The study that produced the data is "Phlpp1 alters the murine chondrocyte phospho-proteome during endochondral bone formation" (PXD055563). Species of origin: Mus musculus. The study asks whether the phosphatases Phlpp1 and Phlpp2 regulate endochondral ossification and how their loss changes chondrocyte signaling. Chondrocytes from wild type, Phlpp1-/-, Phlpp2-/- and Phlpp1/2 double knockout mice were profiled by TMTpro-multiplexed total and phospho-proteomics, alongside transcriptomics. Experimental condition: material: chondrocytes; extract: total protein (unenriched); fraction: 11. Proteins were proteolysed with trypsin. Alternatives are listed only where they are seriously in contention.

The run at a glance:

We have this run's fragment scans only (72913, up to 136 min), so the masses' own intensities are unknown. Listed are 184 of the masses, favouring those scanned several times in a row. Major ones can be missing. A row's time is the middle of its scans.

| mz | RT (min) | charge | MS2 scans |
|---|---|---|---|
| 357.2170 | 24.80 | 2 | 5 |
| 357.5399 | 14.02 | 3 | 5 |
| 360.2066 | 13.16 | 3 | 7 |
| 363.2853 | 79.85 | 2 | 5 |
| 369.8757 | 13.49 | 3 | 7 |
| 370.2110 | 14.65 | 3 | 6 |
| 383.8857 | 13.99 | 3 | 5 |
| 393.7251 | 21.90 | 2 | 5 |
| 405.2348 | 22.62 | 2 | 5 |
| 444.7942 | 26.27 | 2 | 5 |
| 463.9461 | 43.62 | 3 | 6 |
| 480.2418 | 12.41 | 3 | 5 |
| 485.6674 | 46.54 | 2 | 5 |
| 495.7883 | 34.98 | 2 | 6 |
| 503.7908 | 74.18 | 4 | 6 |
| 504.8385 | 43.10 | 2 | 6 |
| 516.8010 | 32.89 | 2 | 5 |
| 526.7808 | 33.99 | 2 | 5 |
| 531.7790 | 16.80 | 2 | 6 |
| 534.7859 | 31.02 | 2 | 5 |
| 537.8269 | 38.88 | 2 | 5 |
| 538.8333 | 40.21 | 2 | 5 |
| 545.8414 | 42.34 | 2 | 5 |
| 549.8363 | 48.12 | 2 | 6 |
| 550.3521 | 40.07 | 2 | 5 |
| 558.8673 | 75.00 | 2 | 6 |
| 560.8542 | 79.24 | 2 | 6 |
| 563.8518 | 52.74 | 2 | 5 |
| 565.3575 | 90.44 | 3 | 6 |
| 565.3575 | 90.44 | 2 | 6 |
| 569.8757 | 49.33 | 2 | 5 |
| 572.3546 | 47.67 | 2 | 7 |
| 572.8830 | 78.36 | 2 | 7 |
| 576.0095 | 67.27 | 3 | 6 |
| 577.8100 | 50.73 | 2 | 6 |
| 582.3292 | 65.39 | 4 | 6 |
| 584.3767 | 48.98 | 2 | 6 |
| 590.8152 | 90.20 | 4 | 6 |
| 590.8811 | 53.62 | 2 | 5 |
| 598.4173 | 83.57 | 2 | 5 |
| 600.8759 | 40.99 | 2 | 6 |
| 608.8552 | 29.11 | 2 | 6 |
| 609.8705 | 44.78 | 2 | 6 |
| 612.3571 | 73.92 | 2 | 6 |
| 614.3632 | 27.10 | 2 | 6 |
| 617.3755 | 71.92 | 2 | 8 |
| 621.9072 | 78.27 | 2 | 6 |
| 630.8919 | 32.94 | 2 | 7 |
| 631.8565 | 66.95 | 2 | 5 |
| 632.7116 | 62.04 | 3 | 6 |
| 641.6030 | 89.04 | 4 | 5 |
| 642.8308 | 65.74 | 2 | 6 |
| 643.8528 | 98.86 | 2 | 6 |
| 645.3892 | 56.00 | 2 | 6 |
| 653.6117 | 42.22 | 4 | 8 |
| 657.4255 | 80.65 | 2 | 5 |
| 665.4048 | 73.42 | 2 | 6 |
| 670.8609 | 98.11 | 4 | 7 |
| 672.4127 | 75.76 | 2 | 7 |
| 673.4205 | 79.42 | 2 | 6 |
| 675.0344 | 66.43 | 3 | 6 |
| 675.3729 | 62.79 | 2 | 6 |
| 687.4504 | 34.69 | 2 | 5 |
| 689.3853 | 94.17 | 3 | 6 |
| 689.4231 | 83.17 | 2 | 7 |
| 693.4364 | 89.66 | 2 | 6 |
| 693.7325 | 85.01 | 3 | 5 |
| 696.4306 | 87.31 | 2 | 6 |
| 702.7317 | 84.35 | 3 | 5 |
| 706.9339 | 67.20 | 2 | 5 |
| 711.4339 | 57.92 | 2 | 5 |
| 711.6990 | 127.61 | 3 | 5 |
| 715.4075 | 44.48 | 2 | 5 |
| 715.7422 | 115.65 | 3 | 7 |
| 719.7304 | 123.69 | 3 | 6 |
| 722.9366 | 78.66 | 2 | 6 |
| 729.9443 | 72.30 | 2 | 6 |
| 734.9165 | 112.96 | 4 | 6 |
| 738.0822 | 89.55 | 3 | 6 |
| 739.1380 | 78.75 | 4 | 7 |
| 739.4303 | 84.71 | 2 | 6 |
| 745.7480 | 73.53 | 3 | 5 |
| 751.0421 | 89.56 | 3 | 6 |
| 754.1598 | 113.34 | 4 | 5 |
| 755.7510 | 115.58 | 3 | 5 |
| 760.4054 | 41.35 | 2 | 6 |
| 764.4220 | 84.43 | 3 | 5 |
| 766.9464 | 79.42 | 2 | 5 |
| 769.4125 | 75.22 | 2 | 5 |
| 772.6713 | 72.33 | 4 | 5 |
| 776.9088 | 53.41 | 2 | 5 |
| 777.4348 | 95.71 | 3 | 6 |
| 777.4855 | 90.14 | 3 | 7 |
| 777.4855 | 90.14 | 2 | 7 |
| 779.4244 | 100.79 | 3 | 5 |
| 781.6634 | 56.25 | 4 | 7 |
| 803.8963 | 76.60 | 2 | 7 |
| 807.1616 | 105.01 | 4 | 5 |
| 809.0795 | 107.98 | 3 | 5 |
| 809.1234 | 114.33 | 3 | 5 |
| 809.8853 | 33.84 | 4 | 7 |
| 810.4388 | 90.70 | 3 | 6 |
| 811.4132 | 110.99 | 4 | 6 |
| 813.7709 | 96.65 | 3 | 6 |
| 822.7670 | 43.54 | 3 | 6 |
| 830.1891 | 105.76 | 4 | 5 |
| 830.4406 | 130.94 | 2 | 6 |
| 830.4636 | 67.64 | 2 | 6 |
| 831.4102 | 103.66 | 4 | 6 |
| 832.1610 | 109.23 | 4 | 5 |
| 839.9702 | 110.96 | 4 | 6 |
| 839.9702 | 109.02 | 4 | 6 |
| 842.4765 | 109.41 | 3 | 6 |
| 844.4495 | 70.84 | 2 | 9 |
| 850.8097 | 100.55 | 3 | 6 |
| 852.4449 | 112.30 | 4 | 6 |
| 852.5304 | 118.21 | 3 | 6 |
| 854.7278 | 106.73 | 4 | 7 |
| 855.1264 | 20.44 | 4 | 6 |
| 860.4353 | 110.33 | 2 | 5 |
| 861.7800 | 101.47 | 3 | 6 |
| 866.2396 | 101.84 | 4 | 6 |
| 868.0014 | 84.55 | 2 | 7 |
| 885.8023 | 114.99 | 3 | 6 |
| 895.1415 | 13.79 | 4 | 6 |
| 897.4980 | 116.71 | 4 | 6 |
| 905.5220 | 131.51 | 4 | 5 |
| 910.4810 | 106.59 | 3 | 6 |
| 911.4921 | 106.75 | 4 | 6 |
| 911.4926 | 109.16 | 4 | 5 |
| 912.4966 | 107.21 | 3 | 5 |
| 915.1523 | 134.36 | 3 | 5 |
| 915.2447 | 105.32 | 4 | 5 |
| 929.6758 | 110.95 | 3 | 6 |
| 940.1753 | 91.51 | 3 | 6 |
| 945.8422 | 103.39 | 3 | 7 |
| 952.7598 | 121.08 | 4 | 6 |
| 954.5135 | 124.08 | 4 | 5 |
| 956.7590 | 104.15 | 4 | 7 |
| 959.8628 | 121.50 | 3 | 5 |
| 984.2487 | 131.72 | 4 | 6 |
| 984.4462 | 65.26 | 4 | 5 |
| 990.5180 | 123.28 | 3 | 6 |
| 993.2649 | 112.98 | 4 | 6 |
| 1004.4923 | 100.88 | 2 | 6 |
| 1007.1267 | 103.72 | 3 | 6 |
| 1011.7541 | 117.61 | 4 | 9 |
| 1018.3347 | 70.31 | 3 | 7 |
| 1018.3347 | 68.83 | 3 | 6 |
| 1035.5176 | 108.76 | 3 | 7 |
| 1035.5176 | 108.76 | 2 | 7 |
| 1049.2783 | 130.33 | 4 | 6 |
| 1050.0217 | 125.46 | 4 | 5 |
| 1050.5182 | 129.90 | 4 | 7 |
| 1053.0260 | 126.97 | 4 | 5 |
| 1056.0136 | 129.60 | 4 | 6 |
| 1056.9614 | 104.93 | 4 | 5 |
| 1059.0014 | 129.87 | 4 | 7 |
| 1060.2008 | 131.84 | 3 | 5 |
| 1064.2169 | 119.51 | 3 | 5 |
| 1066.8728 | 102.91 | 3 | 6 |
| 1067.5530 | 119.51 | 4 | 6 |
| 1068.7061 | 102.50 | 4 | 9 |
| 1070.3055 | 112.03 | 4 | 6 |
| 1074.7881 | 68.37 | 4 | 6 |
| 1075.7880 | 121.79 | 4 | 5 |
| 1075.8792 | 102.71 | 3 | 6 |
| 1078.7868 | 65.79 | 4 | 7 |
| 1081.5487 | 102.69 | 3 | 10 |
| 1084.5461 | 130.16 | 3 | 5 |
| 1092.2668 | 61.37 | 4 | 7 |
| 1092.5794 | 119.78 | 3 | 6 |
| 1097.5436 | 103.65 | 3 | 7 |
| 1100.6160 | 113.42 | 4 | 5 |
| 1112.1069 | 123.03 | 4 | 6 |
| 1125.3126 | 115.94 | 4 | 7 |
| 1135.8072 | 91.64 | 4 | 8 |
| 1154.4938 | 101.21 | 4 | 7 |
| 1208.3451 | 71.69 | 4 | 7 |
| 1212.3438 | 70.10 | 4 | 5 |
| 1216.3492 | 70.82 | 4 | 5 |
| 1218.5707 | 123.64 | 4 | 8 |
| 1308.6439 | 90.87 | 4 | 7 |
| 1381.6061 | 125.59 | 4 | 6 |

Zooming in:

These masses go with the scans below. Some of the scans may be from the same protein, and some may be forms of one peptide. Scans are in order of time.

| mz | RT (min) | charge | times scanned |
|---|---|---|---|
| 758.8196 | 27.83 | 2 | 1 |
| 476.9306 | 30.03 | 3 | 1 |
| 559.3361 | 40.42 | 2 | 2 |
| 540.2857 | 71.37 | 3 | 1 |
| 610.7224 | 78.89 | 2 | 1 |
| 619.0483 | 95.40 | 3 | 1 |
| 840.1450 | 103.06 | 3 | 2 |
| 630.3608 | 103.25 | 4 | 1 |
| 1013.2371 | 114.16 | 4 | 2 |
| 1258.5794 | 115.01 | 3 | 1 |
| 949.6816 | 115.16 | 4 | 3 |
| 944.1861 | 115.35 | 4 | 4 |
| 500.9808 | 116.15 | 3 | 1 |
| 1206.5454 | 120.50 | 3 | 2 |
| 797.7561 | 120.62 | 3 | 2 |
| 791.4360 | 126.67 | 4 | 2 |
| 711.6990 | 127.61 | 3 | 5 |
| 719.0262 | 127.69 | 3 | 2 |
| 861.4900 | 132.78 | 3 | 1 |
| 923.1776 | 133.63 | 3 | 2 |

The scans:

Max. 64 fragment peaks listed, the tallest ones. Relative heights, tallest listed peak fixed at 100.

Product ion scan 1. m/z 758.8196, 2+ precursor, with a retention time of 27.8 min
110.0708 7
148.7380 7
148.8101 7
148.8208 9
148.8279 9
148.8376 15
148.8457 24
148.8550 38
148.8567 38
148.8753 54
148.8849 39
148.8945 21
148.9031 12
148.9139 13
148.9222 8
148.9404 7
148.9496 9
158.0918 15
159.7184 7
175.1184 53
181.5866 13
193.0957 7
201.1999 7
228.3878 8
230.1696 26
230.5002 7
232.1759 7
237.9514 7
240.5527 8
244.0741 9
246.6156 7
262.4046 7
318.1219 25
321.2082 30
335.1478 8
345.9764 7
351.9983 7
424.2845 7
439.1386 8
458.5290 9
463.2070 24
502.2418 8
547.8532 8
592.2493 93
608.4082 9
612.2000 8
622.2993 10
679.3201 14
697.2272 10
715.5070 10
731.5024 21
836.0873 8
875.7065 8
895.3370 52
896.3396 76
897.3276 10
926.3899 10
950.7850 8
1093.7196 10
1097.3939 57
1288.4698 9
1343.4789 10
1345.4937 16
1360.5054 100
Annotated peaks:
- 175.1184: y_1
- 335.1478: y_2
- 463.2070: y_3
- 592.2493: y_4
- 895.3370: y_7
- 1097.3939: y_9
- 622.2993: b_3
- 679.3201: b_4
- 158.0918: y_1-NH3
- 318.1219: y_2-NH3
Call: (+304.21)-DSDGMDEQC(+57.02)R
ID confidence: firm, 99%

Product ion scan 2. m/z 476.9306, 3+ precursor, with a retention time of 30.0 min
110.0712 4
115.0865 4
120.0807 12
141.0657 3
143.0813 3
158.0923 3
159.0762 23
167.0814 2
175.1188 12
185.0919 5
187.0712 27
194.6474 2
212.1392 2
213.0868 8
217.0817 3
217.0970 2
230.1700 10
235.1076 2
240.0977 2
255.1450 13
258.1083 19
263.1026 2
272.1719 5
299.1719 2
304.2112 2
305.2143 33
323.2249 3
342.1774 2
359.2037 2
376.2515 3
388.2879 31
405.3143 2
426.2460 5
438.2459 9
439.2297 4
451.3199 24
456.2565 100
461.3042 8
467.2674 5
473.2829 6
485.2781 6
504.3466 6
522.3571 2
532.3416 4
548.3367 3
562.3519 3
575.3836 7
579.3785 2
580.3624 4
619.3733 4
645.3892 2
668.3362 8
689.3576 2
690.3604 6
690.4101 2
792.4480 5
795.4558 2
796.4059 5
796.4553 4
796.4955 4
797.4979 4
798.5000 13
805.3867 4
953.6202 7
Annotated peaks:
- 175.1188: y_1
- 272.1719: y_2
- 359.2037: y_3
- 456.2565: y_4
- 668.3362: y_6
- 187.0712: b_2
- 258.1083: b_3
- 158.0923: y_1-NH3
- 255.1450: y_2-NH3
- 342.1774: y_3-NH3
- 438.2459: y_4-H2O
- 439.2297: y_4-NH3
- 240.0977: b_3-H2O
- 159.0762: a_2
- 115.0865: AA-CO internal
- 143.0813: AA internal
- 167.0814: PS-H2O internal
- 185.0919: PS internal
- 213.0868: PD internal
- 504.3466: AK(+304.21) internal
- 575.3836: AAK(+304.21) internal
- 645.3892: K(+304.21)PD internal
- 305.2143: whole tag
Call: DAAAK(+304.21)PDPSPR
ID confidence: firm, 99%

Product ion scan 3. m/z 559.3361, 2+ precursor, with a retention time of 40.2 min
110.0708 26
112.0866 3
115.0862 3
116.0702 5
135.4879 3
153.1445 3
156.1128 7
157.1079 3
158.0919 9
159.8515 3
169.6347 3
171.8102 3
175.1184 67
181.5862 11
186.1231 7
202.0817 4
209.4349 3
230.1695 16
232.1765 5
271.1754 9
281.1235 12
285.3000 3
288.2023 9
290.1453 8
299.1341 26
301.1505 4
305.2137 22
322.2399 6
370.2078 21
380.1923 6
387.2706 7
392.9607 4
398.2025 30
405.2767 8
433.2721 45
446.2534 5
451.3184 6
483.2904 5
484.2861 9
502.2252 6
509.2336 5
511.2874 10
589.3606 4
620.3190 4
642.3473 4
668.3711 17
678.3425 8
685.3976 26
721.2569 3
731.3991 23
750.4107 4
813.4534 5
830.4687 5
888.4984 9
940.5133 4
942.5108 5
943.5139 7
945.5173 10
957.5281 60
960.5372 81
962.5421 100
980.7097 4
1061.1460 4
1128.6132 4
Annotated peaks:
- 175.1184: y_1
- 288.2023: y_2
- 387.2706: y_3
- 685.3976: y_6
- 433.2721: b_1
- 731.3991: b_4
- 830.4687: b_5
- 157.1079: y_1-H2O
- 158.0919: y_1-NH3
- 271.1754: y_2-NH3
- 484.2861: y_4-NH3
- 668.3711: y_6-NH3
- 405.2767: a_1
- 589.3606: a_3
- 281.1235: PSN-H2O internal
- 299.1341: PSN internal
- 301.1505: SNV internal
- 398.2025: PSNV internal
- 511.2874: PSNVI internal
- 112.0866: imm. R-NH3
- 305.2137: whole tag
Call: (+304.21)-QPSNVIR
ID confidence: good, 85%
Lower-ranked matches: anything else (speculative, 15%)

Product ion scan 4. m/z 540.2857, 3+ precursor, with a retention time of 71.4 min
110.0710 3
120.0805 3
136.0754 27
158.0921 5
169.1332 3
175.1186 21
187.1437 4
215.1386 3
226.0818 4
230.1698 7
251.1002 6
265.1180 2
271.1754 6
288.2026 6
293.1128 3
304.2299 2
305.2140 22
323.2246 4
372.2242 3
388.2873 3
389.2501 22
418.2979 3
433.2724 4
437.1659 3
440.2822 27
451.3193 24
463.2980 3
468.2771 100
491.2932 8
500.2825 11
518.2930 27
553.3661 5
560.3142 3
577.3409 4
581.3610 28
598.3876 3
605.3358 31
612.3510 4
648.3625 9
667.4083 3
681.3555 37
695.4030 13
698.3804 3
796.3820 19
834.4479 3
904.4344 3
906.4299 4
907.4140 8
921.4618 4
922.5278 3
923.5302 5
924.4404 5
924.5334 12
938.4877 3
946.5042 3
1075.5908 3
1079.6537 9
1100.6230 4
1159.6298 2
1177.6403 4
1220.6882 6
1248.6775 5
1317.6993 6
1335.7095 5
Annotated peaks:
- 175.1186: y_1
- 288.2026: y_2
- 389.2501: y_3
- 518.2930: y_4
- 681.3555: y_5
- 796.3820: y_6
- 924.4404: y_7
- 468.2771: b_1
- 581.3610: b_2
- 695.4030: b_3
- 938.4877: b_5
- 158.0921: y_1-NH3
- 271.1754: y_2-NH3
- 372.2242: y_3-NH3
- 500.2825: y_4-H2O
- 906.4299: y_7-H2O
- 907.4140: y_7-NH3
- 921.4618: b_5-NH3
- 440.2822: a_1
- 553.3661: a_2
- 667.4083: a_3
- 187.1437: TL-CO internal
- 215.1386: TL internal
- 265.1180: YE-CO internal
- 293.1128: YE internal
- 136.0754: imm. Y
- 305.2140: whole tag
Call: (+304.21)-YLNQDYETLR
ID confidence: firm, 99%

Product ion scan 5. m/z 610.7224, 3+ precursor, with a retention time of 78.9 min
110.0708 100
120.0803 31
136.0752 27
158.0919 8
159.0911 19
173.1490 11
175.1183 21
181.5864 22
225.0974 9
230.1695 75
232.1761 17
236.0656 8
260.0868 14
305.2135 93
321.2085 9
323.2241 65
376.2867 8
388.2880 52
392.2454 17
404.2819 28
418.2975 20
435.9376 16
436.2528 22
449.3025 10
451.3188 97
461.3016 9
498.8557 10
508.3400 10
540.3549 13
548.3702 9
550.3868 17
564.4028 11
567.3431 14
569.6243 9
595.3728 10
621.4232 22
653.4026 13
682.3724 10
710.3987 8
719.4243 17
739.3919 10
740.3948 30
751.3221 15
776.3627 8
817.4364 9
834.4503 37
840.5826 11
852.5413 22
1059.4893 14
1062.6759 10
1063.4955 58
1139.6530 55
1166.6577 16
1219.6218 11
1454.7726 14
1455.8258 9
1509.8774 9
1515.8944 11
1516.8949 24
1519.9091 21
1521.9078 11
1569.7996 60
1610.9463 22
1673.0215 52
Annotated peaks:
- 451.3188: y_1
- 498.8557: y_3(2+)
- 392.2454: b_1
- 719.4243: b_4
- 834.4503: b_5
- 305.2135: whole tag
Call: (+304.21)-SVLDDIK(+304.21)K(+304.21)
ID confidence: good, 90%

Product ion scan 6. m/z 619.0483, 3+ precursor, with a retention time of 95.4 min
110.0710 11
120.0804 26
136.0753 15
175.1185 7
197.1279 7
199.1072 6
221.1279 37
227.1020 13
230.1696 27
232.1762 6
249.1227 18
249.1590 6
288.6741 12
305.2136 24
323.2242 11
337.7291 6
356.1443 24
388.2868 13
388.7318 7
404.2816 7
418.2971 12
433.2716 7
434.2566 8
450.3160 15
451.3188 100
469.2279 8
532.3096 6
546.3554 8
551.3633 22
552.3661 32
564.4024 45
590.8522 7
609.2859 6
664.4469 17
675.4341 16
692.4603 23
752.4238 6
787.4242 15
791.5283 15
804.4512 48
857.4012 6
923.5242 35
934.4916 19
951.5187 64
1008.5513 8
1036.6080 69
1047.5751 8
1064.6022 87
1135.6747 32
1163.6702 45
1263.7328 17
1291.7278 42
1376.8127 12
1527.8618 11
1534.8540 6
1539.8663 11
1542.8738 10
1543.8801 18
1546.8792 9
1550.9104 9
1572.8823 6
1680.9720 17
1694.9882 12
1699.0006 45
Annotated peaks:
- 451.3188: y_1
- 564.4024: y_2
- 692.4603: y_3
- 791.5283: y_4
- 288.6741: b_2(2+)
- 804.4512: b_4
- 951.5187: b_5
- 1064.6022: b_6
- 1163.6702: b_7
- 1291.7278: b_8
- 675.4341: y_3-NH3
- 1376.8127: y_9-H2O
- 787.4242: b_4-NH3
- 934.4916: b_5-NH3
- 1047.5751: b_6-NH3
- 923.5242: a_5
- 1036.6080: a_6
- 1135.6747: a_7
- 1263.7328: a_8
- 120.0804: imm. F
- 305.2136: whole tag
Call: (+304.21)-RDVEFLVQLK(+304.21)
ID confidence: firm, 99%

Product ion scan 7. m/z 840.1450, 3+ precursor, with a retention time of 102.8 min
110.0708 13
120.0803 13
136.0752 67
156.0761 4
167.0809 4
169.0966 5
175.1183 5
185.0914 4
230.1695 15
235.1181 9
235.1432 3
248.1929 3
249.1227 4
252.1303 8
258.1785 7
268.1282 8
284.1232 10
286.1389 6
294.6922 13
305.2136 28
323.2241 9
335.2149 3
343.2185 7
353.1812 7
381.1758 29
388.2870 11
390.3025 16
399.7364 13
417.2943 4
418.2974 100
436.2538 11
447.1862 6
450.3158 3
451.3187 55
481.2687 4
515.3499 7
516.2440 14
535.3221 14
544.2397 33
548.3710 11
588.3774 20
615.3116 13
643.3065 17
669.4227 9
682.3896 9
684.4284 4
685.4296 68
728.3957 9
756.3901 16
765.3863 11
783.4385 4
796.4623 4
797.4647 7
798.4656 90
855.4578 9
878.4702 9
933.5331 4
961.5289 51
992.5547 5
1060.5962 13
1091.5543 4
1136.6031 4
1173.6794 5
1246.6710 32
Annotated peaks:
- 451.3187: y_1
- 588.3774: y_2
- 294.6922: y_2(2+)
- 685.4296: y_3
- 343.2185: y_3(2+)
- 481.2687: y_5(2+)
- 1246.6710: y_8
- 418.2974: b_1
- 515.3499: b_2
- 669.4227: b_4
- 798.4656: b_5
- 961.5289: b_6
- 1060.5962: b_7
- 1173.6794: b_8
- 796.4623: y_4-H2O
- 390.3025: a_1
- 933.5331: a_6
- 167.0809: PS-H2O internal
- 185.0914: PS internal
- 235.1181: PH internal
- 249.1227: TF internal
- 268.1282: PST-H2O internal
- 284.1232: PGE internal
- 286.1389: PST internal
- 381.1758: PPGE internal
- 447.1862: PGEY internal
- 544.2397: PPGEY internal
- 643.3065: PPGEYV internal
- 110.0708: imm. H
- 120.0803: imm. F
- 136.0752: imm. Y
- 305.2136: whole tag
Call: (+304.21)-LPPGEYVLVPSTFEPHK(+304.21)
ID confidence: firm, 99%

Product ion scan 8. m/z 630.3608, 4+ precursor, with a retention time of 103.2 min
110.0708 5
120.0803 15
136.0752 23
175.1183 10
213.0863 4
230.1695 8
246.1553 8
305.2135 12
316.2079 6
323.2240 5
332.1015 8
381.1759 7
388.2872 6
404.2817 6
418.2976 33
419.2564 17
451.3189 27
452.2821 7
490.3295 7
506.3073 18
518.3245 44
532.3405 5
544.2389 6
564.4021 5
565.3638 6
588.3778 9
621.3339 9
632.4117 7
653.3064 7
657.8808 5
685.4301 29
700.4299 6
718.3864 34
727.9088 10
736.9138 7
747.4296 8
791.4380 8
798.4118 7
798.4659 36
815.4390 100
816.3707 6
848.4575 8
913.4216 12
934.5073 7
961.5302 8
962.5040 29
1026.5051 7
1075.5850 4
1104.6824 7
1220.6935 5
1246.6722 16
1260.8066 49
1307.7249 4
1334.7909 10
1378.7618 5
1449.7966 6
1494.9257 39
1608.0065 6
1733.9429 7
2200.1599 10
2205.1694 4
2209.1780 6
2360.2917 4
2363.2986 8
Same neutral mass as scan 7, in a different charge state and at about the same time. Shared peaks include scan 7's b_1, b_5, b_6, y_1, y_2, y_3 and y_8.
Annotated peaks:
- 451.3189: y_1
- 588.3778: y_2
- 685.4301: y_3
- 1246.6722: y_8
- 418.2976: b_1
- 798.4659: b_5
- 961.5302: b_6
- 381.1759: PPGE internal
- 544.2389: PPGEY internal
- 110.0708: imm. H
- 120.0803: imm. F
- 136.0752: imm. Y
- 305.2135: whole tag
Call: (+304.21)-LPPGEYVLVPSTFEPHK(+304.21)
ID confidence: good, 90%
Apparently also in the isolation window: (+304.21)-NVLC(+57.02)GNIPPDLFAR (3+), giving y_1 175.1183, y_2 246.1553, y_4 506.3073, b_2 518.3245, y_5 621.3339, y_6 718.3864, b_4 791.4380, y_7 815.4390, b_5 848.4575, b_6 962.5040, b_7 1075.5850

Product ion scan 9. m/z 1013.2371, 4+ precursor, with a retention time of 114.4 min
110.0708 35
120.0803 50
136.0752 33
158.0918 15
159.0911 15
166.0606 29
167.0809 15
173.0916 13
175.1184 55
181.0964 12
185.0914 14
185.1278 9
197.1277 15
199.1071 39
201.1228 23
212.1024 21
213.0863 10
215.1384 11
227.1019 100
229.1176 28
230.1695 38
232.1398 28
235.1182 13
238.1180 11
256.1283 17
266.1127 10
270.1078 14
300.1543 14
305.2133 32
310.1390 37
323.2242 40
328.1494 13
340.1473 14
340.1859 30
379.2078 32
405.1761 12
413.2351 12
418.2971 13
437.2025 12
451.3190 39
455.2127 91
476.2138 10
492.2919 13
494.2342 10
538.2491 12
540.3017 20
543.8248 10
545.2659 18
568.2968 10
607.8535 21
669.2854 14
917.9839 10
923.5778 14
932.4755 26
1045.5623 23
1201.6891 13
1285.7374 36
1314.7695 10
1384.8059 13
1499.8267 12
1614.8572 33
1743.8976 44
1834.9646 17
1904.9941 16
Annotated peaks:
- 175.1184: y_1
- 379.2078: y_3
- 494.2342: y_4
- 923.5778: b_3
- 543.8248: b_4(2+)
- 607.8535: b_5(2+)
- 1285.7374: b_6
- 1384.8059: b_7
- 1499.8267: b_8
- 1614.8572: b_9
- 1743.8976: b_10
- 158.0918: y_1-NH3
- 300.1543: IDA internal
- 120.0803: imm. F
- 136.0752: imm. Y
- 305.2133: whole tag
Call: (+304.21)-K(+304.21)ADYQAVDDEIEANIEEIDANEEDIDDGFR
ID confidence: good, 90%

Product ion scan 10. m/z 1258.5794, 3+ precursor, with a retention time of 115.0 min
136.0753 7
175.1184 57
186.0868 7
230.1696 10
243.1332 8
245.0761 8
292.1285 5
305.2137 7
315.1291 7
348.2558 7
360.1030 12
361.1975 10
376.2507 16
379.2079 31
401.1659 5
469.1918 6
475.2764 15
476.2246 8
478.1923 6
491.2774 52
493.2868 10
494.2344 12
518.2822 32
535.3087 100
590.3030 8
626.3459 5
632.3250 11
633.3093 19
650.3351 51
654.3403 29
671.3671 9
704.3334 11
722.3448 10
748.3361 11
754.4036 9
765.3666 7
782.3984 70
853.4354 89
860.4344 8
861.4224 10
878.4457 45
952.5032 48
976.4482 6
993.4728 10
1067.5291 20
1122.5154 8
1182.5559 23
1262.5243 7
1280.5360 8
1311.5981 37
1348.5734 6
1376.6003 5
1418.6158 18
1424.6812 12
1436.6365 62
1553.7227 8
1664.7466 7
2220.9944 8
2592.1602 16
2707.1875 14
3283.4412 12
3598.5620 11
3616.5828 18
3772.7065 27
Annotated peaks:
- 175.1184: y_1
- 535.3087: y_4
- 650.3351: y_5
- 765.3666: y_6
- 878.4457: y_7
- 993.4728: y_8
- 1122.5154: y_9
- 1436.6365: y_12
- 1664.7466: y_14
- 2220.9944: y_19
- 2592.1602: y_22
- 2707.1875: y_23
- 3283.4412: y_28
- 376.2507: b_1
- 491.2774: b_2
- 654.3403: b_3
- 782.3984: b_4
- 853.4354: b_5
- 952.5032: b_6
- 1067.5291: b_7
- 1182.5559: b_8
- 1311.5981: b_9
- 1424.6812: b_10
- 1553.7227: b_11
- 518.2822: y_4-NH3
- 632.3250: y_5-H2O
- 633.3093: y_5-NH3
- 748.3361: y_6-NH3
- 860.4344: y_7-H2O
- 861.4224: y_7-NH3
- 976.4482: y_8-NH3
- 1348.5734: y_11-NH3
- 1418.6158: y_12-H2O
- 348.2558: a_1
- 626.3459: a_3
- 754.4036: a_4
- 186.0868: AN internal
- 243.1332: EI internal
- 245.0761: DE internal
- 292.1285: YQ internal
- 315.1291: EAN internal
- 360.1030: DDE internal
- 361.1975: GFR internal
- 401.1659: AVDD internal
- 476.2246: DGFR internal
- 478.1923: DYQA internal
- 136.0753: imm. Y
- 305.2137: whole tag
Call: (+304.21)-ADYQAVDDEIEANIEEIDANEEDIDDGFRR
ID confidence: firm, 99%

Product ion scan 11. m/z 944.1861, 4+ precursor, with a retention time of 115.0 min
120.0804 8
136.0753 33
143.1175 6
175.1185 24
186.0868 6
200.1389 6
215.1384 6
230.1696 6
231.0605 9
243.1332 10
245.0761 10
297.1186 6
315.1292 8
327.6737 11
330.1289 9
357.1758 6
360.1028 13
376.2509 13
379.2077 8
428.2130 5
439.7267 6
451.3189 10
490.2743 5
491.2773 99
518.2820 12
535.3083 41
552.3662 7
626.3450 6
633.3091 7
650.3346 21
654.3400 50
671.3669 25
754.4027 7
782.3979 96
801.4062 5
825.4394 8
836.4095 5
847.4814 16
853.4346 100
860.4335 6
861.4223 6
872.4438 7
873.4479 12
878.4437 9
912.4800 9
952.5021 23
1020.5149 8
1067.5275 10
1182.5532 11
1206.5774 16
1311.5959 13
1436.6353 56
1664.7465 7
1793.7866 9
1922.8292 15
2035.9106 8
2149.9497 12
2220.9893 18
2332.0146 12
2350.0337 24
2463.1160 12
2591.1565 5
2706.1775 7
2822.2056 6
The same neutral mass as scan 10, at another charge and at about the same time. Recurring here: that scan's b_9, y_1, y_4, y_5, y_7, y_12, y_14 and y_19.
Annotated peaks:
- 175.1185: y_1
- 535.3083: y_4
- 650.3346: y_5
- 878.4437: y_7
- 439.7267: y_7(2+)
- 1436.6353: y_12
- 1664.7465: y_14
- 1793.7866: y_15
- 1922.8292: y_16
- 2035.9106: y_17
- 2149.9497: y_18
- 2220.9893: y_19
- 2350.0337: y_20
- 2463.1160: y_21
- 2822.2056: y_24
- 376.2509: b_1
- 491.2773: b_2
- 654.3400: b_3
- 782.3979: b_4
- 853.4346: b_5
- 952.5021: b_6
- 1067.5275: b_7
- 1182.5532: b_8
- 1311.5959: b_9
- 518.2820: y_4-NH3
- 633.3091: y_5-NH3
- 860.4335: y_7-H2O
- 861.4223: y_7-NH3
- 2332.0146: y_20-H2O
- 836.4095: b_5-NH3
- 626.3450: a_3
- 754.4027: a_4
- 825.4394: a_5
- 186.0868: AN internal
- 215.1384: EI-CO internal
- 231.0605: DD internal
- 243.1332: EI internal
- 245.0761: DE internal
- 297.1186: EAN-H2O internal
- 315.1292: EAN internal
- 330.1289: VDD internal
- 357.1758: NIE internal
- 360.1028: DDE internal
- 428.2130: IEAN internal
- 120.0804: imm. F
- 136.0753: imm. Y
Call: (+304.21)-ADYQAVDDEIEANIEEIDANEEDIDDGFRR
ID confidence: firm, 99%

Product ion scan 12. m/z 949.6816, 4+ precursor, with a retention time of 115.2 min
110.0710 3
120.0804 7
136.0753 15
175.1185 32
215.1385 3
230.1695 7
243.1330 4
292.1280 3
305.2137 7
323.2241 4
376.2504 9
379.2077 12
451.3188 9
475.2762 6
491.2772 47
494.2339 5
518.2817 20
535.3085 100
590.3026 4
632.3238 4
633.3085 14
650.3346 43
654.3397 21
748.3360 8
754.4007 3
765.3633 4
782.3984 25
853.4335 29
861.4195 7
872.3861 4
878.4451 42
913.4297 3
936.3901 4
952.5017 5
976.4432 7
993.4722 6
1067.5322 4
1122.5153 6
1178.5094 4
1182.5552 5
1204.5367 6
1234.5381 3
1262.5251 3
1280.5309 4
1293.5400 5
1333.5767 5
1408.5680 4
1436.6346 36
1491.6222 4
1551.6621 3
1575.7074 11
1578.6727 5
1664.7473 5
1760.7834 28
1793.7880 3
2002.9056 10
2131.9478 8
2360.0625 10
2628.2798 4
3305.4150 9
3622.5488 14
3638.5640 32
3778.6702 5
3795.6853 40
Compared with scan 10, the neutral mass is about 21.98 Da heavier. The peaks in common include that scan's y_4, y_5, y_6, y_7, y_8, y_9, y_12 and y_14. Moved by the same mass: scan 10's b_8 to 1204.5367, b_9 to 1333.5767, b_11 to 1575.7074, y_28 to 3305.4150.
Annotated peaks:
- 175.1185: y_1
- 535.3085: y_4
- 650.3346: y_5
- 765.3633: y_6
- 878.4451: y_7
- 993.4722: y_8
- 1122.5153: y_9
- 1436.6346: y_12
- 1551.6621: y_13
- 1664.7473: y_14
- 1793.7880: y_15
- 3305.4150: y_28
- 376.2504: b_1
- 491.2772: b_2
- 654.3397: b_3
- 782.3984: b_4
- 853.4335: b_5
- 952.5017: b_6
- 1067.5322: b_7
- 1204.5367: b_8
- 1333.5767: b_9
- 1575.7074: b_11
- 1760.7834: b_13
- 2002.9056: b_15
- 2131.9478: b_16
- 2360.0625: b_18
- 518.2817: y_4-NH3
- 632.3238: y_5-H2O
- 633.3085: y_5-NH3
- 748.3360: y_6-NH3
- 861.4195: y_7-NH3
- 976.4432: y_8-NH3
- 1234.5381: y_10-NH3
- 754.4007: a_4
- 3795.6853: precursor
- 215.1385: EI-CO internal
- 243.1330: EI internal
- 292.1280: YQ internal
- 120.0804: imm. F
- 136.0753: imm. Y
- 305.2137: whole tag
Call: (+304.21)-ADYQAVDDEIEANIEEIDANEEDIDDGFRR, carrying a sodium ion in place of a proton (+21.982 Da) at an undetermined site
ID confidence: good, 90%

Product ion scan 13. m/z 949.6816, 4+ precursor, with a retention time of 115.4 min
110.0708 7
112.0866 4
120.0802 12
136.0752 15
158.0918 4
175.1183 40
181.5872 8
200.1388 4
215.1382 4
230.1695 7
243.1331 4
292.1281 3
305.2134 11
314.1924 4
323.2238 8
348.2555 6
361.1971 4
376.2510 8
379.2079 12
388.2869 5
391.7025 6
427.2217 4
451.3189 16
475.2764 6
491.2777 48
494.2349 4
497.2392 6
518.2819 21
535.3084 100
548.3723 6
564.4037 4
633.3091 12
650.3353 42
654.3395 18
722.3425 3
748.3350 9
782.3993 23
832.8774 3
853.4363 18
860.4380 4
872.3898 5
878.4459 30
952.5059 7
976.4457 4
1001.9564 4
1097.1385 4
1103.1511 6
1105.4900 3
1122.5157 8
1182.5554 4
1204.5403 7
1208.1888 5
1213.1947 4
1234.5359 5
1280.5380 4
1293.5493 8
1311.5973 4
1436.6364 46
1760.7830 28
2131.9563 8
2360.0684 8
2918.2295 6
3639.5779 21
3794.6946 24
The same precursor as scan 12 and at about the same time. Shared peaks include scan 12's b_16, b_18, y_1, y_4, y_5, y_7, y_9 and y_12.
Annotated peaks:
- 175.1183: y_1
- 535.3084: y_4
- 650.3353: y_5
- 878.4459: y_7
- 497.2392: y_8(2+)
- 1122.5157: y_9
- 1436.6364: y_12
- 832.8774: y_14(2+)
- 376.2510: b_1
- 491.2777: b_2
- 654.3395: b_3
- 782.3993: b_4
- 853.4363: b_5
- 952.5059: b_6
- 1204.5403: b_8
- 1760.7830: b_13
- 2131.9563: b_16
- 2360.0684: b_18
- 158.0918: y_1-NH3
- 314.1924: y_2-NH3
- 518.2819: y_4-NH3
- 633.3091: y_5-NH3
- 748.3350: y_6-NH3
- 860.4380: y_7-H2O
- 976.4457: y_8-NH3
- 1105.4900: y_9-NH3
- 1234.5359: y_10-NH3
- 348.2555: a_1
- 215.1382: EI-CO internal
- 243.1331: EI internal
- 292.1281: YQ internal
- 361.1971: GFR internal
- 112.0866: imm. R-NH3
- 120.0802: imm. F
- 136.0752: imm. Y
- 305.2134: whole tag
Call: (+304.21)-ADYQAVDDEIEANIEEIDANEEDIDDGFRR + a sodium ion in place of a proton (+21.982 Da) (site open)
ID confidence: good, 90%

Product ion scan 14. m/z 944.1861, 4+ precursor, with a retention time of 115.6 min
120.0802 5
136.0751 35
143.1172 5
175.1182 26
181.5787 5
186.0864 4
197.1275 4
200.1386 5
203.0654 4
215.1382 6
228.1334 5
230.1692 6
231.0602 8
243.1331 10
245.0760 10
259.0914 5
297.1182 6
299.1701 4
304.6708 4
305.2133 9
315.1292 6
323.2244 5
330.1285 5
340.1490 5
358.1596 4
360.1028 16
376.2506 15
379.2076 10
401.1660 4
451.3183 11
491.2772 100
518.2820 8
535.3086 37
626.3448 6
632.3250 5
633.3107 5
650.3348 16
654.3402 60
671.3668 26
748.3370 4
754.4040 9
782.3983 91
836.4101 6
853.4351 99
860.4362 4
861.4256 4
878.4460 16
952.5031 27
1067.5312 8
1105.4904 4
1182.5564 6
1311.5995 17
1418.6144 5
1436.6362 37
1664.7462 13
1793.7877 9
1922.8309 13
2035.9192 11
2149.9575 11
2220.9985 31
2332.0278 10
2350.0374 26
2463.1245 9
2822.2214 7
Same precursor as scan 11. The peaks in common include that scan's y_15, y_16, y_17, y_18, y_19, y_20, y_21 and y_24.
Annotated peaks:
- 175.1182: y_1
- 535.3086: y_4
- 650.3348: y_5
- 878.4460: y_7
- 1436.6362: y_12
- 1664.7462: y_14
- 1793.7877: y_15
- 1922.8309: y_16
- 2035.9192: y_17
- 2149.9575: y_18
- 2220.9985: y_19
- 2350.0374: y_20
- 2463.1245: y_21
- 2822.2214: y_24
- 376.2506: b_1
- 491.2772: b_2
- 654.3402: b_3
- 782.3983: b_4
- 853.4351: b_5
- 952.5031: b_6
- 1067.5312: b_7
- 1182.5564: b_8
- 1311.5995: b_9
- 518.2820: y_4-NH3
- 632.3250: y_5-H2O
- 633.3107: y_5-NH3
- 748.3370: y_6-NH3
- 860.4362: y_7-H2O
- 861.4256: y_7-NH3
- 1105.4904: y_9-NH3
- 1418.6144: y_12-H2O
- 2332.0278: y_20-H2O
- 836.4101: b_5-NH3
- 626.3448: a_3
- 754.4040: a_4
- 186.0864: AN internal
- 200.1386: NI-CO internal
- 203.0654: DD-CO internal
- 215.1382: EI-CO internal
- 228.1334: NI internal
- 231.0602: DD internal
- 243.1331: EI internal
- 245.0760: DE internal
- 259.0914: EE internal
- 297.1182: EAN-H2O internal
- 299.1701: QAV internal
- 315.1292: EAN internal
- 330.1285: VDD internal
- 340.1490: DEI-H2O internal
- 358.1596: DEI internal
- 360.1028: DDE internal
- 401.1660: AVDD internal
- 120.0802: imm. F
- 136.0751: imm. Y
- 305.2133: whole tag
Call: (+304.21)-ADYQAVDDEIEANIEEIDANEEDIDDGFRR
ID confidence: firm, 99%

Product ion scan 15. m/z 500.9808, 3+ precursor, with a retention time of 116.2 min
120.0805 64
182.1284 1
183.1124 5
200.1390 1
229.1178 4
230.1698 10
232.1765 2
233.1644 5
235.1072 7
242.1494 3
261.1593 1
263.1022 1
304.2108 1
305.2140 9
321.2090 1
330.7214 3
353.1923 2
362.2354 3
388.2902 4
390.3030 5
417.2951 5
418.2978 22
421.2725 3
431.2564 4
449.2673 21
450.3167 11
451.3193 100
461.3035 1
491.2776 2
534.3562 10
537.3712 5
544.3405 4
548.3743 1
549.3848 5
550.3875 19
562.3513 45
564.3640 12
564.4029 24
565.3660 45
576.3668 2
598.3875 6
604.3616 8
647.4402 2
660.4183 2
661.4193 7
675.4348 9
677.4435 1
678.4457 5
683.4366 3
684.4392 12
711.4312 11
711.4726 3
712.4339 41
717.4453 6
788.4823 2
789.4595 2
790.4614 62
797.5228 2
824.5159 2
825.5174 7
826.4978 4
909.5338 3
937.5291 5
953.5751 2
Annotated peaks:
- 451.3193: y_1
- 564.4029: y_2
- 711.4726: y_3
- 826.4978: y_4
- 362.2354: b_1
- 449.2673: b_2
- 562.3513: b_3
- 675.4348: b_4
- 790.4614: b_5
- 937.5291: b_6
- 431.2564: b_2-H2O
- 544.3405: b_3-H2O
- 421.2725: a_2
- 534.3562: a_3
- 647.4402: a_4
- 909.5338: a_6
- 229.1178: LD internal
- 233.1644: FL-CO internal
- 235.1072: DF-CO internal
- 261.1593: FL internal
- 263.1022: DF internal
- 120.0805: imm. F
- 305.2140: whole tag
Call: (+304.21)-GSLLDFLK(+304.21)
ID confidence: firm, 99%

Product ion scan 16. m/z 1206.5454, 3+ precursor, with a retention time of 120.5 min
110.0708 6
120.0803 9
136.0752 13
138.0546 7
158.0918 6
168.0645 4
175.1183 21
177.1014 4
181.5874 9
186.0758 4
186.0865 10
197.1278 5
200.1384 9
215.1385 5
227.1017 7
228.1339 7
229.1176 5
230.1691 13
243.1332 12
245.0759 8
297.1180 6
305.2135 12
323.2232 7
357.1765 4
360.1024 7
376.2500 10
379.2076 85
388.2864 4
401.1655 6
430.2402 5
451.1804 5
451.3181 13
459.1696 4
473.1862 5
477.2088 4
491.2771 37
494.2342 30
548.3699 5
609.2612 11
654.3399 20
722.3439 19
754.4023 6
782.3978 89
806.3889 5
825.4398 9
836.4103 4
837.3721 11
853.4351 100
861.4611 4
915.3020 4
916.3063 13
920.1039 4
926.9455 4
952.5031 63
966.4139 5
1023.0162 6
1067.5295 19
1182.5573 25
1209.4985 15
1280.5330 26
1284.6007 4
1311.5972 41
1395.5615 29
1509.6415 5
Against scan 11, the neutral mass is about 156.10 Da lighter. Shared peaks include scan 11's b_3, b_4, b_5, b_6, b_7, b_8, b_9 and y_1. Moved by the same mass: scan 11's y_4 to 379.2076 (y_3 here), y_5 to 494.2342 (y_4 here), y_7 to 722.3439 (y_6 here), y_12 to 1280.5330 (y_11 here).
Annotated peaks:
- 175.1183: y_1
- 379.2076: y_3
- 494.2342: y_4
- 609.2612: y_5
- 722.3439: y_6
- 837.3721: y_7
- 966.4139: y_8
- 1209.4985: y_10
- 1280.5330: y_11
- 1395.5615: y_12
- 376.2500: b_1
- 491.2771: b_2
- 654.3399: b_3
- 782.3978: b_4
- 853.4351: b_5
- 952.5031: b_6
- 1067.5295: b_7
- 1182.5573: b_8
- 1311.5972: b_9
- 158.0918: y_1-NH3
- 477.2088: y_4-NH3
- 836.4103: b_5-NH3
- 754.4023: a_4
- 825.4398: a_5
- 186.0865: AN internal
- 200.1384: NI-CO internal
- 215.1385: EI-CO internal
- 228.1339: NI internal
- 229.1176: ID internal
- 243.1332: EI internal
- 245.0759: DE internal
- 357.1765: NIE internal
- 360.1024: DDE internal
- 401.1655: AVDD internal
- 459.1696: VDDE internal
- 473.1862: DDEI internal
- 120.0803: imm. F
- 136.0752: imm. Y
- 305.2135: whole tag
Call: (+304.21)-ADYQAVDDEIEANIEEIDANEEDIDDGFR
ID confidence: firm, 99%

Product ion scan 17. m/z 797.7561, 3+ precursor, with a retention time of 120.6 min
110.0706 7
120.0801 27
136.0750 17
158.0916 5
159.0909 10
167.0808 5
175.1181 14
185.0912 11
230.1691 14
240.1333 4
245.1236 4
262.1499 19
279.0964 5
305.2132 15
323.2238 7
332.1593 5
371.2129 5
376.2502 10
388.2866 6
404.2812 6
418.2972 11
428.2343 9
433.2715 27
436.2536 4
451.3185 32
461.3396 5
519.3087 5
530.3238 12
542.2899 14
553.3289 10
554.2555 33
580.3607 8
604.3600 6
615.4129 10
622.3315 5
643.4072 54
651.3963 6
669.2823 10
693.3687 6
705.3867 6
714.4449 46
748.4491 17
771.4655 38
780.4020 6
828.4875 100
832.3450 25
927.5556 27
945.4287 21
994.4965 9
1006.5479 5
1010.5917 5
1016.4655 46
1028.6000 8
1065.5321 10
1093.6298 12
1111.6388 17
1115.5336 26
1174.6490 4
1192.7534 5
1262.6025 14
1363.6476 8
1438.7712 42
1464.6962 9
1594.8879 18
Annotated peaks:
- 175.1181: y_1
- 262.1499: y_2
- 554.2555: y_4
- 669.2823: y_5
- 832.3450: y_6
- 945.4287: y_7
- 1016.4655: y_8
- 1115.5336: y_9
- 1262.6025: y_10
- 1363.6476: y_11
- 1464.6962: y_12
- 376.2502: b_1
- 433.2715: b_2
- 530.3238: b_3
- 643.4072: b_4
- 714.4449: b_5
- 771.4655: b_6
- 828.4875: b_7
- 927.5556: b_8
- 1028.6000: b_9
- 158.0916: y_1-NH3
- 245.1236: y_2-NH3
- 1010.5917: b_9-H2O
- 1111.6388: b_10-H2O
- 615.4129: a_4
- 279.0964: YD internal
- 120.0801: imm. F
- 136.0750: imm. Y
- 305.2132: whole tag
Call: (+304.21)-AGPLAGGVTTFVALYDYESR
ID confidence: firm, 99%

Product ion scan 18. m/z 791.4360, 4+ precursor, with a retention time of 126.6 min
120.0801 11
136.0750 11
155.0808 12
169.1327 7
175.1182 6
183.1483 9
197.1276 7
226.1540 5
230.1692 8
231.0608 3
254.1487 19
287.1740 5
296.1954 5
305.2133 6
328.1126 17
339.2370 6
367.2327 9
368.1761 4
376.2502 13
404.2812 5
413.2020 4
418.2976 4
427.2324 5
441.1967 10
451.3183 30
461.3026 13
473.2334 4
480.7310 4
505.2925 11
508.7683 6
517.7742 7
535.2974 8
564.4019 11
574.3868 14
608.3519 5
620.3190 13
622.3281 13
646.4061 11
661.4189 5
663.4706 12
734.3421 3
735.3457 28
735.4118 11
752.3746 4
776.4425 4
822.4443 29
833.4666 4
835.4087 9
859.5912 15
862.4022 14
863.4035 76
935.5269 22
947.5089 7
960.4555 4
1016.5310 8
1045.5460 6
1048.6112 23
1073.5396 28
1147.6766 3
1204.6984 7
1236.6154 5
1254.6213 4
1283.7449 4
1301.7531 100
Annotated peaks:
- 451.3183: y_1
- 564.4019: y_2
- 663.4706: y_3
- 859.5912: y_5
- 461.3026: b_2
- 574.3868: b_3
- 661.4189: b_4
- 776.4425: b_5
- 833.4666: b_6
- 947.5089: b_7
- 1254.6213: b_10
- 1016.5310: b_8-H2O
- 1236.6154: b_10-H2O
- 120.0801: imm. F
- 136.0750: imm. Y
- 305.2133: whole tag
Call: (+304.21)-GVISDGNSYGVPDDLLYSFPVVIK(+304.21)
ID confidence: good, 90%

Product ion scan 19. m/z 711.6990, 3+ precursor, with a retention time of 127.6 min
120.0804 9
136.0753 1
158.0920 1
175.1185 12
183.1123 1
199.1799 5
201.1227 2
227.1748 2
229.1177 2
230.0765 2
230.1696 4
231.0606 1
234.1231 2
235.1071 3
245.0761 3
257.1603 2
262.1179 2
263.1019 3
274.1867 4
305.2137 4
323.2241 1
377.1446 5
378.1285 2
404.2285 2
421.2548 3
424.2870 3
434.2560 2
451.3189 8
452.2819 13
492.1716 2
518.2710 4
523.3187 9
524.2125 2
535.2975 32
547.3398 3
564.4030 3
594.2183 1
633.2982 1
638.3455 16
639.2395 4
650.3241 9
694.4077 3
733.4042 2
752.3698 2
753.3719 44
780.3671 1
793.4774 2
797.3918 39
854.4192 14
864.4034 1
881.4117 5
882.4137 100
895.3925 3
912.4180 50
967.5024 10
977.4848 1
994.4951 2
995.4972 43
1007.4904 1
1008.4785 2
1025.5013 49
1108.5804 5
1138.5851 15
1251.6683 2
Annotated peaks:
- 175.1185: y_1
- 274.1867: y_2
- 421.2548: y_3
- 535.2975: y_4
- 650.3241: y_5
- 797.3918: y_6
- 912.4180: y_7
- 1025.5013: y_8
- 1138.5851: y_9
- 1251.6683: y_10
- 452.2819: b_1
- 523.3187: b_2
- 638.3455: b_3
- 753.3719: b_4
- 882.4137: b_5
- 995.4972: b_6
- 1108.5804: b_7
- 158.0920: y_1-NH3
- 257.1603: y_2-NH3
- 404.2285: y_3-NH3
- 518.2710: y_4-NH3
- 633.2982: y_5-NH3
- 780.3671: y_6-NH3
- 895.3925: y_7-NH3
- 1007.4904: y_8-H2O
- 1008.4785: y_8-NH3
- 864.4034: b_5-H2O
- 977.4848: b_6-H2O
- 424.2870: a_1
- 854.4192: a_5
- 967.5024: a_6
- 199.1799: LI-CO internal
- 201.1227: ID-CO internal
- 227.1748: LI internal
- 229.1177: ID internal
- 230.0765: DN internal
- 231.0606: DD internal
- 234.1231: NF-CO internal
- 235.1071: DF-CO internal
- 245.0761: DE internal
- 262.1179: NF internal
- 263.1019: DF internal
- 377.1446: FDN internal
- 378.1285: DFD internal
- 492.1716: DFDN internal
- 524.2125: FDNF internal
- 120.0804: imm. F
- 305.2137: whole tag
Call: (+304.21)-FADDELIIDFDNFVR
ID confidence: firm, 99%

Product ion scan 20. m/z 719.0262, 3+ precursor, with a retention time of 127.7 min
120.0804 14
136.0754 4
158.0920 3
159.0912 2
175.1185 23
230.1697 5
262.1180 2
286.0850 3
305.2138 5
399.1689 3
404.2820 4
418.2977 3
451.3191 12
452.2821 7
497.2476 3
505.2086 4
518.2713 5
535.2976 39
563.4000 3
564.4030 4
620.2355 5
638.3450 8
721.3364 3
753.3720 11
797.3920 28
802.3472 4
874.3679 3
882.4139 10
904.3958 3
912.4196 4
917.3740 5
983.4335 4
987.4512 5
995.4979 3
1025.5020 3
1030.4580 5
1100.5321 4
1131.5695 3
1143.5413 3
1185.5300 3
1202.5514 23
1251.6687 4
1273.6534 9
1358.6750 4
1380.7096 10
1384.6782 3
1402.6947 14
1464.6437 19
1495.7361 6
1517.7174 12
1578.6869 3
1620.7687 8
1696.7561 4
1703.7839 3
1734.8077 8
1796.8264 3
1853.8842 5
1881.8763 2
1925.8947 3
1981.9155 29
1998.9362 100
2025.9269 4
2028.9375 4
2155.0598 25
Relative to scan 19, the neutral mass is about 21.98 Da heavier. The peaks in common include scan 19's b_3, b_4, y_1, y_4, y_6, y_7, y_8 and y_10. Moved by the same mass: that scan's b_5 to 904.3958.
Annotated peaks:
- 175.1185: y_1
- 535.2976: y_4
- 797.3920: y_6
- 912.4196: y_7
- 1025.5020: y_8
- 1251.6687: y_10
- 1402.6947: y_11
- 1517.7174: y_12
- 1703.7839: y_14
- 452.2821: b_1
- 638.3450: b_3
- 753.3720: b_4
- 904.3958: b_5
- 1358.6750: b_9
- 1620.7687: b_11
- 1734.8077: b_12
- 1881.8763: b_13
- 158.0920: y_1-NH3
- 518.2713: y_4-NH3
- 1384.6782: y_11-H2O
- 1853.8842: a_13
- 2155.0598: precursor
- 120.0804: imm. F
- 305.2138: whole tag
Call: (+304.21)-FADDELIIDFDNFVR with a sodium ion in place of a proton (+21.982 Da); the site is not settled
ID confidence: good, 90%

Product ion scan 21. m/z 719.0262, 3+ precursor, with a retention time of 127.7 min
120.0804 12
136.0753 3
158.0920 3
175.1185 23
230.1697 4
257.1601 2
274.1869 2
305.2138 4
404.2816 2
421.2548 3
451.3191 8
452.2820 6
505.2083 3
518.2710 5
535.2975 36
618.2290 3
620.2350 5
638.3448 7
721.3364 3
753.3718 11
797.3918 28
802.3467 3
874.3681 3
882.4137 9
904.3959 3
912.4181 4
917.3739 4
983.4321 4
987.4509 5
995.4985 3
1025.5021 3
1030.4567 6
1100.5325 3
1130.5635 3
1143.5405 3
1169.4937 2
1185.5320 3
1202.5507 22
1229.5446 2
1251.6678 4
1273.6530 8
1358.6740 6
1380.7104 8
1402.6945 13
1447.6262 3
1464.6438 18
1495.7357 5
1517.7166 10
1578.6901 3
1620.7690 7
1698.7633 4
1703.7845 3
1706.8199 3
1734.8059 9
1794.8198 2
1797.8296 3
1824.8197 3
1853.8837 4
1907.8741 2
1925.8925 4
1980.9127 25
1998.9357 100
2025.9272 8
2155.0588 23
The same precursor as scan 20 and at about the same time. The peaks in common include scan 20's y_4, y_6, y_7, y_8, y_10, y_11, y_12 and y_14.
Annotated peaks:
- 175.1185: y_1
- 274.1869: y_2
- 421.2548: y_3
- 535.2975: y_4
- 797.3918: y_6
- 912.4181: y_7
- 1025.5021: y_8
- 1251.6678: y_10
- 1402.6945: y_11
- 1517.7166: y_12
- 1703.7845: y_14
- 452.2820: b_1
- 638.3448: b_3
- 753.3718: b_4
- 904.3959: b_5
- 1130.5635: b_7
- 1358.6740: b_9
- 1620.7690: b_11
- 1734.8059: b_12
- 158.0920: y_1-NH3
- 257.1601: y_2-NH3
- 518.2710: y_4-NH3
- 1706.8199: a_12
- 2155.0588: precursor
- 120.0804: imm. F
- 305.2138: whole tag
Call: (+304.21)-FADDELIIDFDNFVR plus a sodium ion in place of a proton (+21.982 Da), site not determined
ID confidence: good, 90%

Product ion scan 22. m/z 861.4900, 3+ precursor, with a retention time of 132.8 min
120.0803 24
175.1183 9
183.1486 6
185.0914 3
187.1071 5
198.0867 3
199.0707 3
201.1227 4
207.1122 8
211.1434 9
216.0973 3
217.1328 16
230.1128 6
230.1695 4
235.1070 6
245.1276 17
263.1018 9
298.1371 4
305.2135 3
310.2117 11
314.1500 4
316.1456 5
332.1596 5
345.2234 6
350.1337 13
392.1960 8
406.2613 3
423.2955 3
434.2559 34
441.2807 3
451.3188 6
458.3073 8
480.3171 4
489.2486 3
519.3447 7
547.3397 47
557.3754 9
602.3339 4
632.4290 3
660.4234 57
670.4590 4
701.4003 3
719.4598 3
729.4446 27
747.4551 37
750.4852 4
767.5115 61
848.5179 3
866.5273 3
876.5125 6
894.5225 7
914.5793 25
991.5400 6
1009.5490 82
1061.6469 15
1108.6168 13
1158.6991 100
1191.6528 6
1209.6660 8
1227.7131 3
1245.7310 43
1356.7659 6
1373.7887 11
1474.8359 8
Annotated peaks:
- 175.1183: y_1
- 345.2234: y_3
- 458.3073: y_4
- 557.3754: y_5
- 670.4590: y_6
- 767.5115: y_7
- 914.5793: y_8
- 1061.6469: y_9
- 1158.6991: y_10
- 1245.7310: y_11
- 1373.7887: y_12
- 1474.8359: y_13
- 434.2559: b_1
- 547.3397: b_2
- 660.4234: b_3
- 747.4551: b_4
- 894.5225: b_5
- 1009.5490: b_6
- 1108.6168: b_7
- 1209.6660: b_8
- 441.2807: y_4-NH3
- 750.4852: y_7-NH3
- 1227.7131: y_11-H2O
- 1356.7659: y_12-NH3
- 729.4446: b_4-H2O
- 876.5125: b_5-H2O
- 991.5400: b_6-H2O
- 1191.6528: b_8-H2O
- 406.2613: a_1
- 519.3447: a_2
- 632.4290: a_3
- 719.4598: a_4
- 866.5273: a_5
- 183.1486: PI-CO internal
- 185.0914: SP internal
- 198.0867: QS-H2O internal
- 201.1227: LS internal
- 207.1122: SF-CO internal
- 211.1434: PI internal
- 216.0973: QS internal
- 217.1328: PF-CO internal
- 230.1128: TQ internal
- 235.1070: SF internal
- 245.1276: PF internal
- 263.1018: FD internal
- 310.2117: PIV internal
- 314.1500: SPF-H2O internal
- 332.1596: SPF internal
- 350.1337: SFD internal
- 392.1960: PFF internal
- 423.2955: PIVL internal
- 480.3171: PIVLG internal
- 489.2486: PFFP internal
- 602.3339: PFFPI internal
- 701.4003: PFFPIV internal
- 120.0803: imm. F
- 305.2135: whole tag
Call: (+304.21)-EILSFDVTQSPFFPIVLGIR
ID confidence: firm, 99%

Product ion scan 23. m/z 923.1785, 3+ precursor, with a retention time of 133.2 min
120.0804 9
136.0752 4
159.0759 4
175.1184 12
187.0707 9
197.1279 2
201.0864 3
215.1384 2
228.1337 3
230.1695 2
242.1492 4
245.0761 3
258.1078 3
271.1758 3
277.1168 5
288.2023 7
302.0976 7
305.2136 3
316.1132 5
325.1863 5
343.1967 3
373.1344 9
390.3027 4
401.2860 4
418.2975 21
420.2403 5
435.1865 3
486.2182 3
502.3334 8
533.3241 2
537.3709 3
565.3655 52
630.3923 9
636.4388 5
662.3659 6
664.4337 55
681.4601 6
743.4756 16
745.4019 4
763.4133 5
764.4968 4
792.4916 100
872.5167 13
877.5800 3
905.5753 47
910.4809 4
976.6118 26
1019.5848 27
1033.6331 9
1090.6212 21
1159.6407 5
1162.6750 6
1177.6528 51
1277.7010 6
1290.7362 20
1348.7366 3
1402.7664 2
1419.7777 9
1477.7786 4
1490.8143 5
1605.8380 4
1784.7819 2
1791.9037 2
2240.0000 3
Annotated peaks:
- 175.1184: y_1
- 288.2023: y_2
- 401.2860: y_3
- 502.3334: y_4
- 630.3923: y_5
- 743.4756: y_6
- 872.5167: y_7
- 1019.5848: y_8
- 1090.6212: y_9
- 1177.6528: y_10
- 1290.7362: y_11
- 1419.7777: y_12
- 1490.8143: y_13
- 1605.8380: y_14
- 1791.9037: y_16
- 418.2975: b_1
- 565.3655: b_2
- 664.4337: b_3
- 792.4916: b_4
- 905.5753: b_5
- 976.6118: b_6
- 1033.6331: b_7
- 1162.6750: b_8
- 1277.7010: b_9
- 1348.7366: b_10
- 1477.7786: b_11
- 271.1758: y_2-NH3
- 1159.6407: y_10-H2O
- 390.3027: a_1
- 537.3709: a_2
- 636.4388: a_3
- 764.4968: a_4
- 877.5800: a_5
- 159.0759: SA internal
- 187.0707: GE internal
- 197.1279: TI-H2O internal
- 201.0864: AE internal
- 215.1384: TI internal
- 228.1337: VQ internal
- 242.1492: QL internal
- 245.0761: ED internal
- 258.1078: AGE internal
- 277.1168: FE internal
- 302.0976: GED internal
- 316.1132: EDA internal
- 325.1863: LQT-H2O internal
- 343.1967: LQT internal
- 373.1344: AGED internal
- 435.1865: SAFE internal
- 120.0804: imm. F
- 305.2136: whole tag
Call: (+304.21)-LFVQLAGEDAEISAFELQTILR
ID confidence: firm, 99%

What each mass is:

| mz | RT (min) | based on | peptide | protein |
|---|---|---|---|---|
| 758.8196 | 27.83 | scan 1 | (+304.21)-DSDGMDEQC(+57.02)R | Atrx |
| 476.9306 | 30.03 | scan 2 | DAAAK(+304.21)PDPSPR | Peg10 |
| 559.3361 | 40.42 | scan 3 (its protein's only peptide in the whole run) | (+304.21)-QPSNVIR | Szrd1 (rests on one peptide) |
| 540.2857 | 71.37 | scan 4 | (+304.21)-YLNQDYETLR | Capn2 |
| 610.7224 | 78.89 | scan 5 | (+304.21)-SVLDDIK(+304.21)K(+304.21) | Atrx |
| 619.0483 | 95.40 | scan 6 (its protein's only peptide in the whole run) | (+304.21)-RDVEFLVQLK(+304.21) | Pip4k2c (rests on one peptide) |
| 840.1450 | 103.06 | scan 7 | (+304.21)-LPPGEYVLVPSTFEPHK(+304.21) | Capn2 |
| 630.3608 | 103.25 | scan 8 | (+304.21)-LPPGEYVLVPSTFEPHK(+304.21) | Capn2 |
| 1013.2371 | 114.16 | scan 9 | (+304.21)-K(+304.21)ADYQAVDDEIEANIEEIDANEEDIDDGFR | Capn2 |
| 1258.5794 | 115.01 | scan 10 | (+304.21)-ADYQAVDDEIEANIEEIDANEEDIDDGFRR | Capn2 |
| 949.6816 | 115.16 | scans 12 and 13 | (+304.21)-ADYQAVDDEIEANIEEIDANEEDIDDGFRR with a sodium ion in place of a proton (+21.982 Da); the site is not settled | Capn2 |
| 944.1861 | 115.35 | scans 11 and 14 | (+304.21)-ADYQAVDDEIEANIEEIDANEEDIDDGFRR | Capn2 |
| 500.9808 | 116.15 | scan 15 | (+304.21)-GSLLDFLK(+304.21) | Src (or a close relative) |
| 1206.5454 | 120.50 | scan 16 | (+304.21)-ADYQAVDDEIEANIEEIDANEEDIDDGFR | Capn2 |
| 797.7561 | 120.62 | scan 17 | (+304.21)-AGPLAGGVTTFVALYDYESR | Src |
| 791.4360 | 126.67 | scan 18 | (+304.21)-GVISDGNSYGVPDDLLYSFPVVIK(+304.21) | Mdh1 |
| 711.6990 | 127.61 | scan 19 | (+304.21)-FADDELIIDFDNFVR | Capn2 |
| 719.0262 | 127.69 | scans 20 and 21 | (+304.21)-FADDELIIDFDNFVR and a sodium ion in place of a proton (+21.982 Da), position not fixed by the fragments | Capn2 |
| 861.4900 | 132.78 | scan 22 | (+304.21)-EILSFDVTQSPFFPIVLGIR | Peg10 |
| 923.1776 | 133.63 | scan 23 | (+304.21)-LFVQLAGEDAEISAFELQTILR | Capn2 |

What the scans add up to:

- Scans 1 and 5: 2 peptides of Transcriptional regulator ATRX (Atrx, Q61687). These scans cover residues 211-220 and 398-405 of its 2476 residues.
- Scans 2 and 22: 2 peptides of Retrotransposon-derived protein PEG10 (Peg10, Q7TN75). These scans cover residues 299-309 and 479-498 of its 958 residues.
- Scans 4, 7, 8, 9, 10, 11, 12, 13, 14, 16, 19, 20, 21 and 23: 7 peptides of Calpain-2 catalytic subunit (Capn2, O08529). These scans cover residues 27-36, 477-493, 506-558 and 650-664 of its 700 residues.
- Scans 15 and 17: 2 peptides of Proto-oncogene tyrosine-protein kinase Src (Src, P05480). These scans cover residues 78-97 and 346-353 of its 535 residues. 1 of the peptides could also come from a close relative.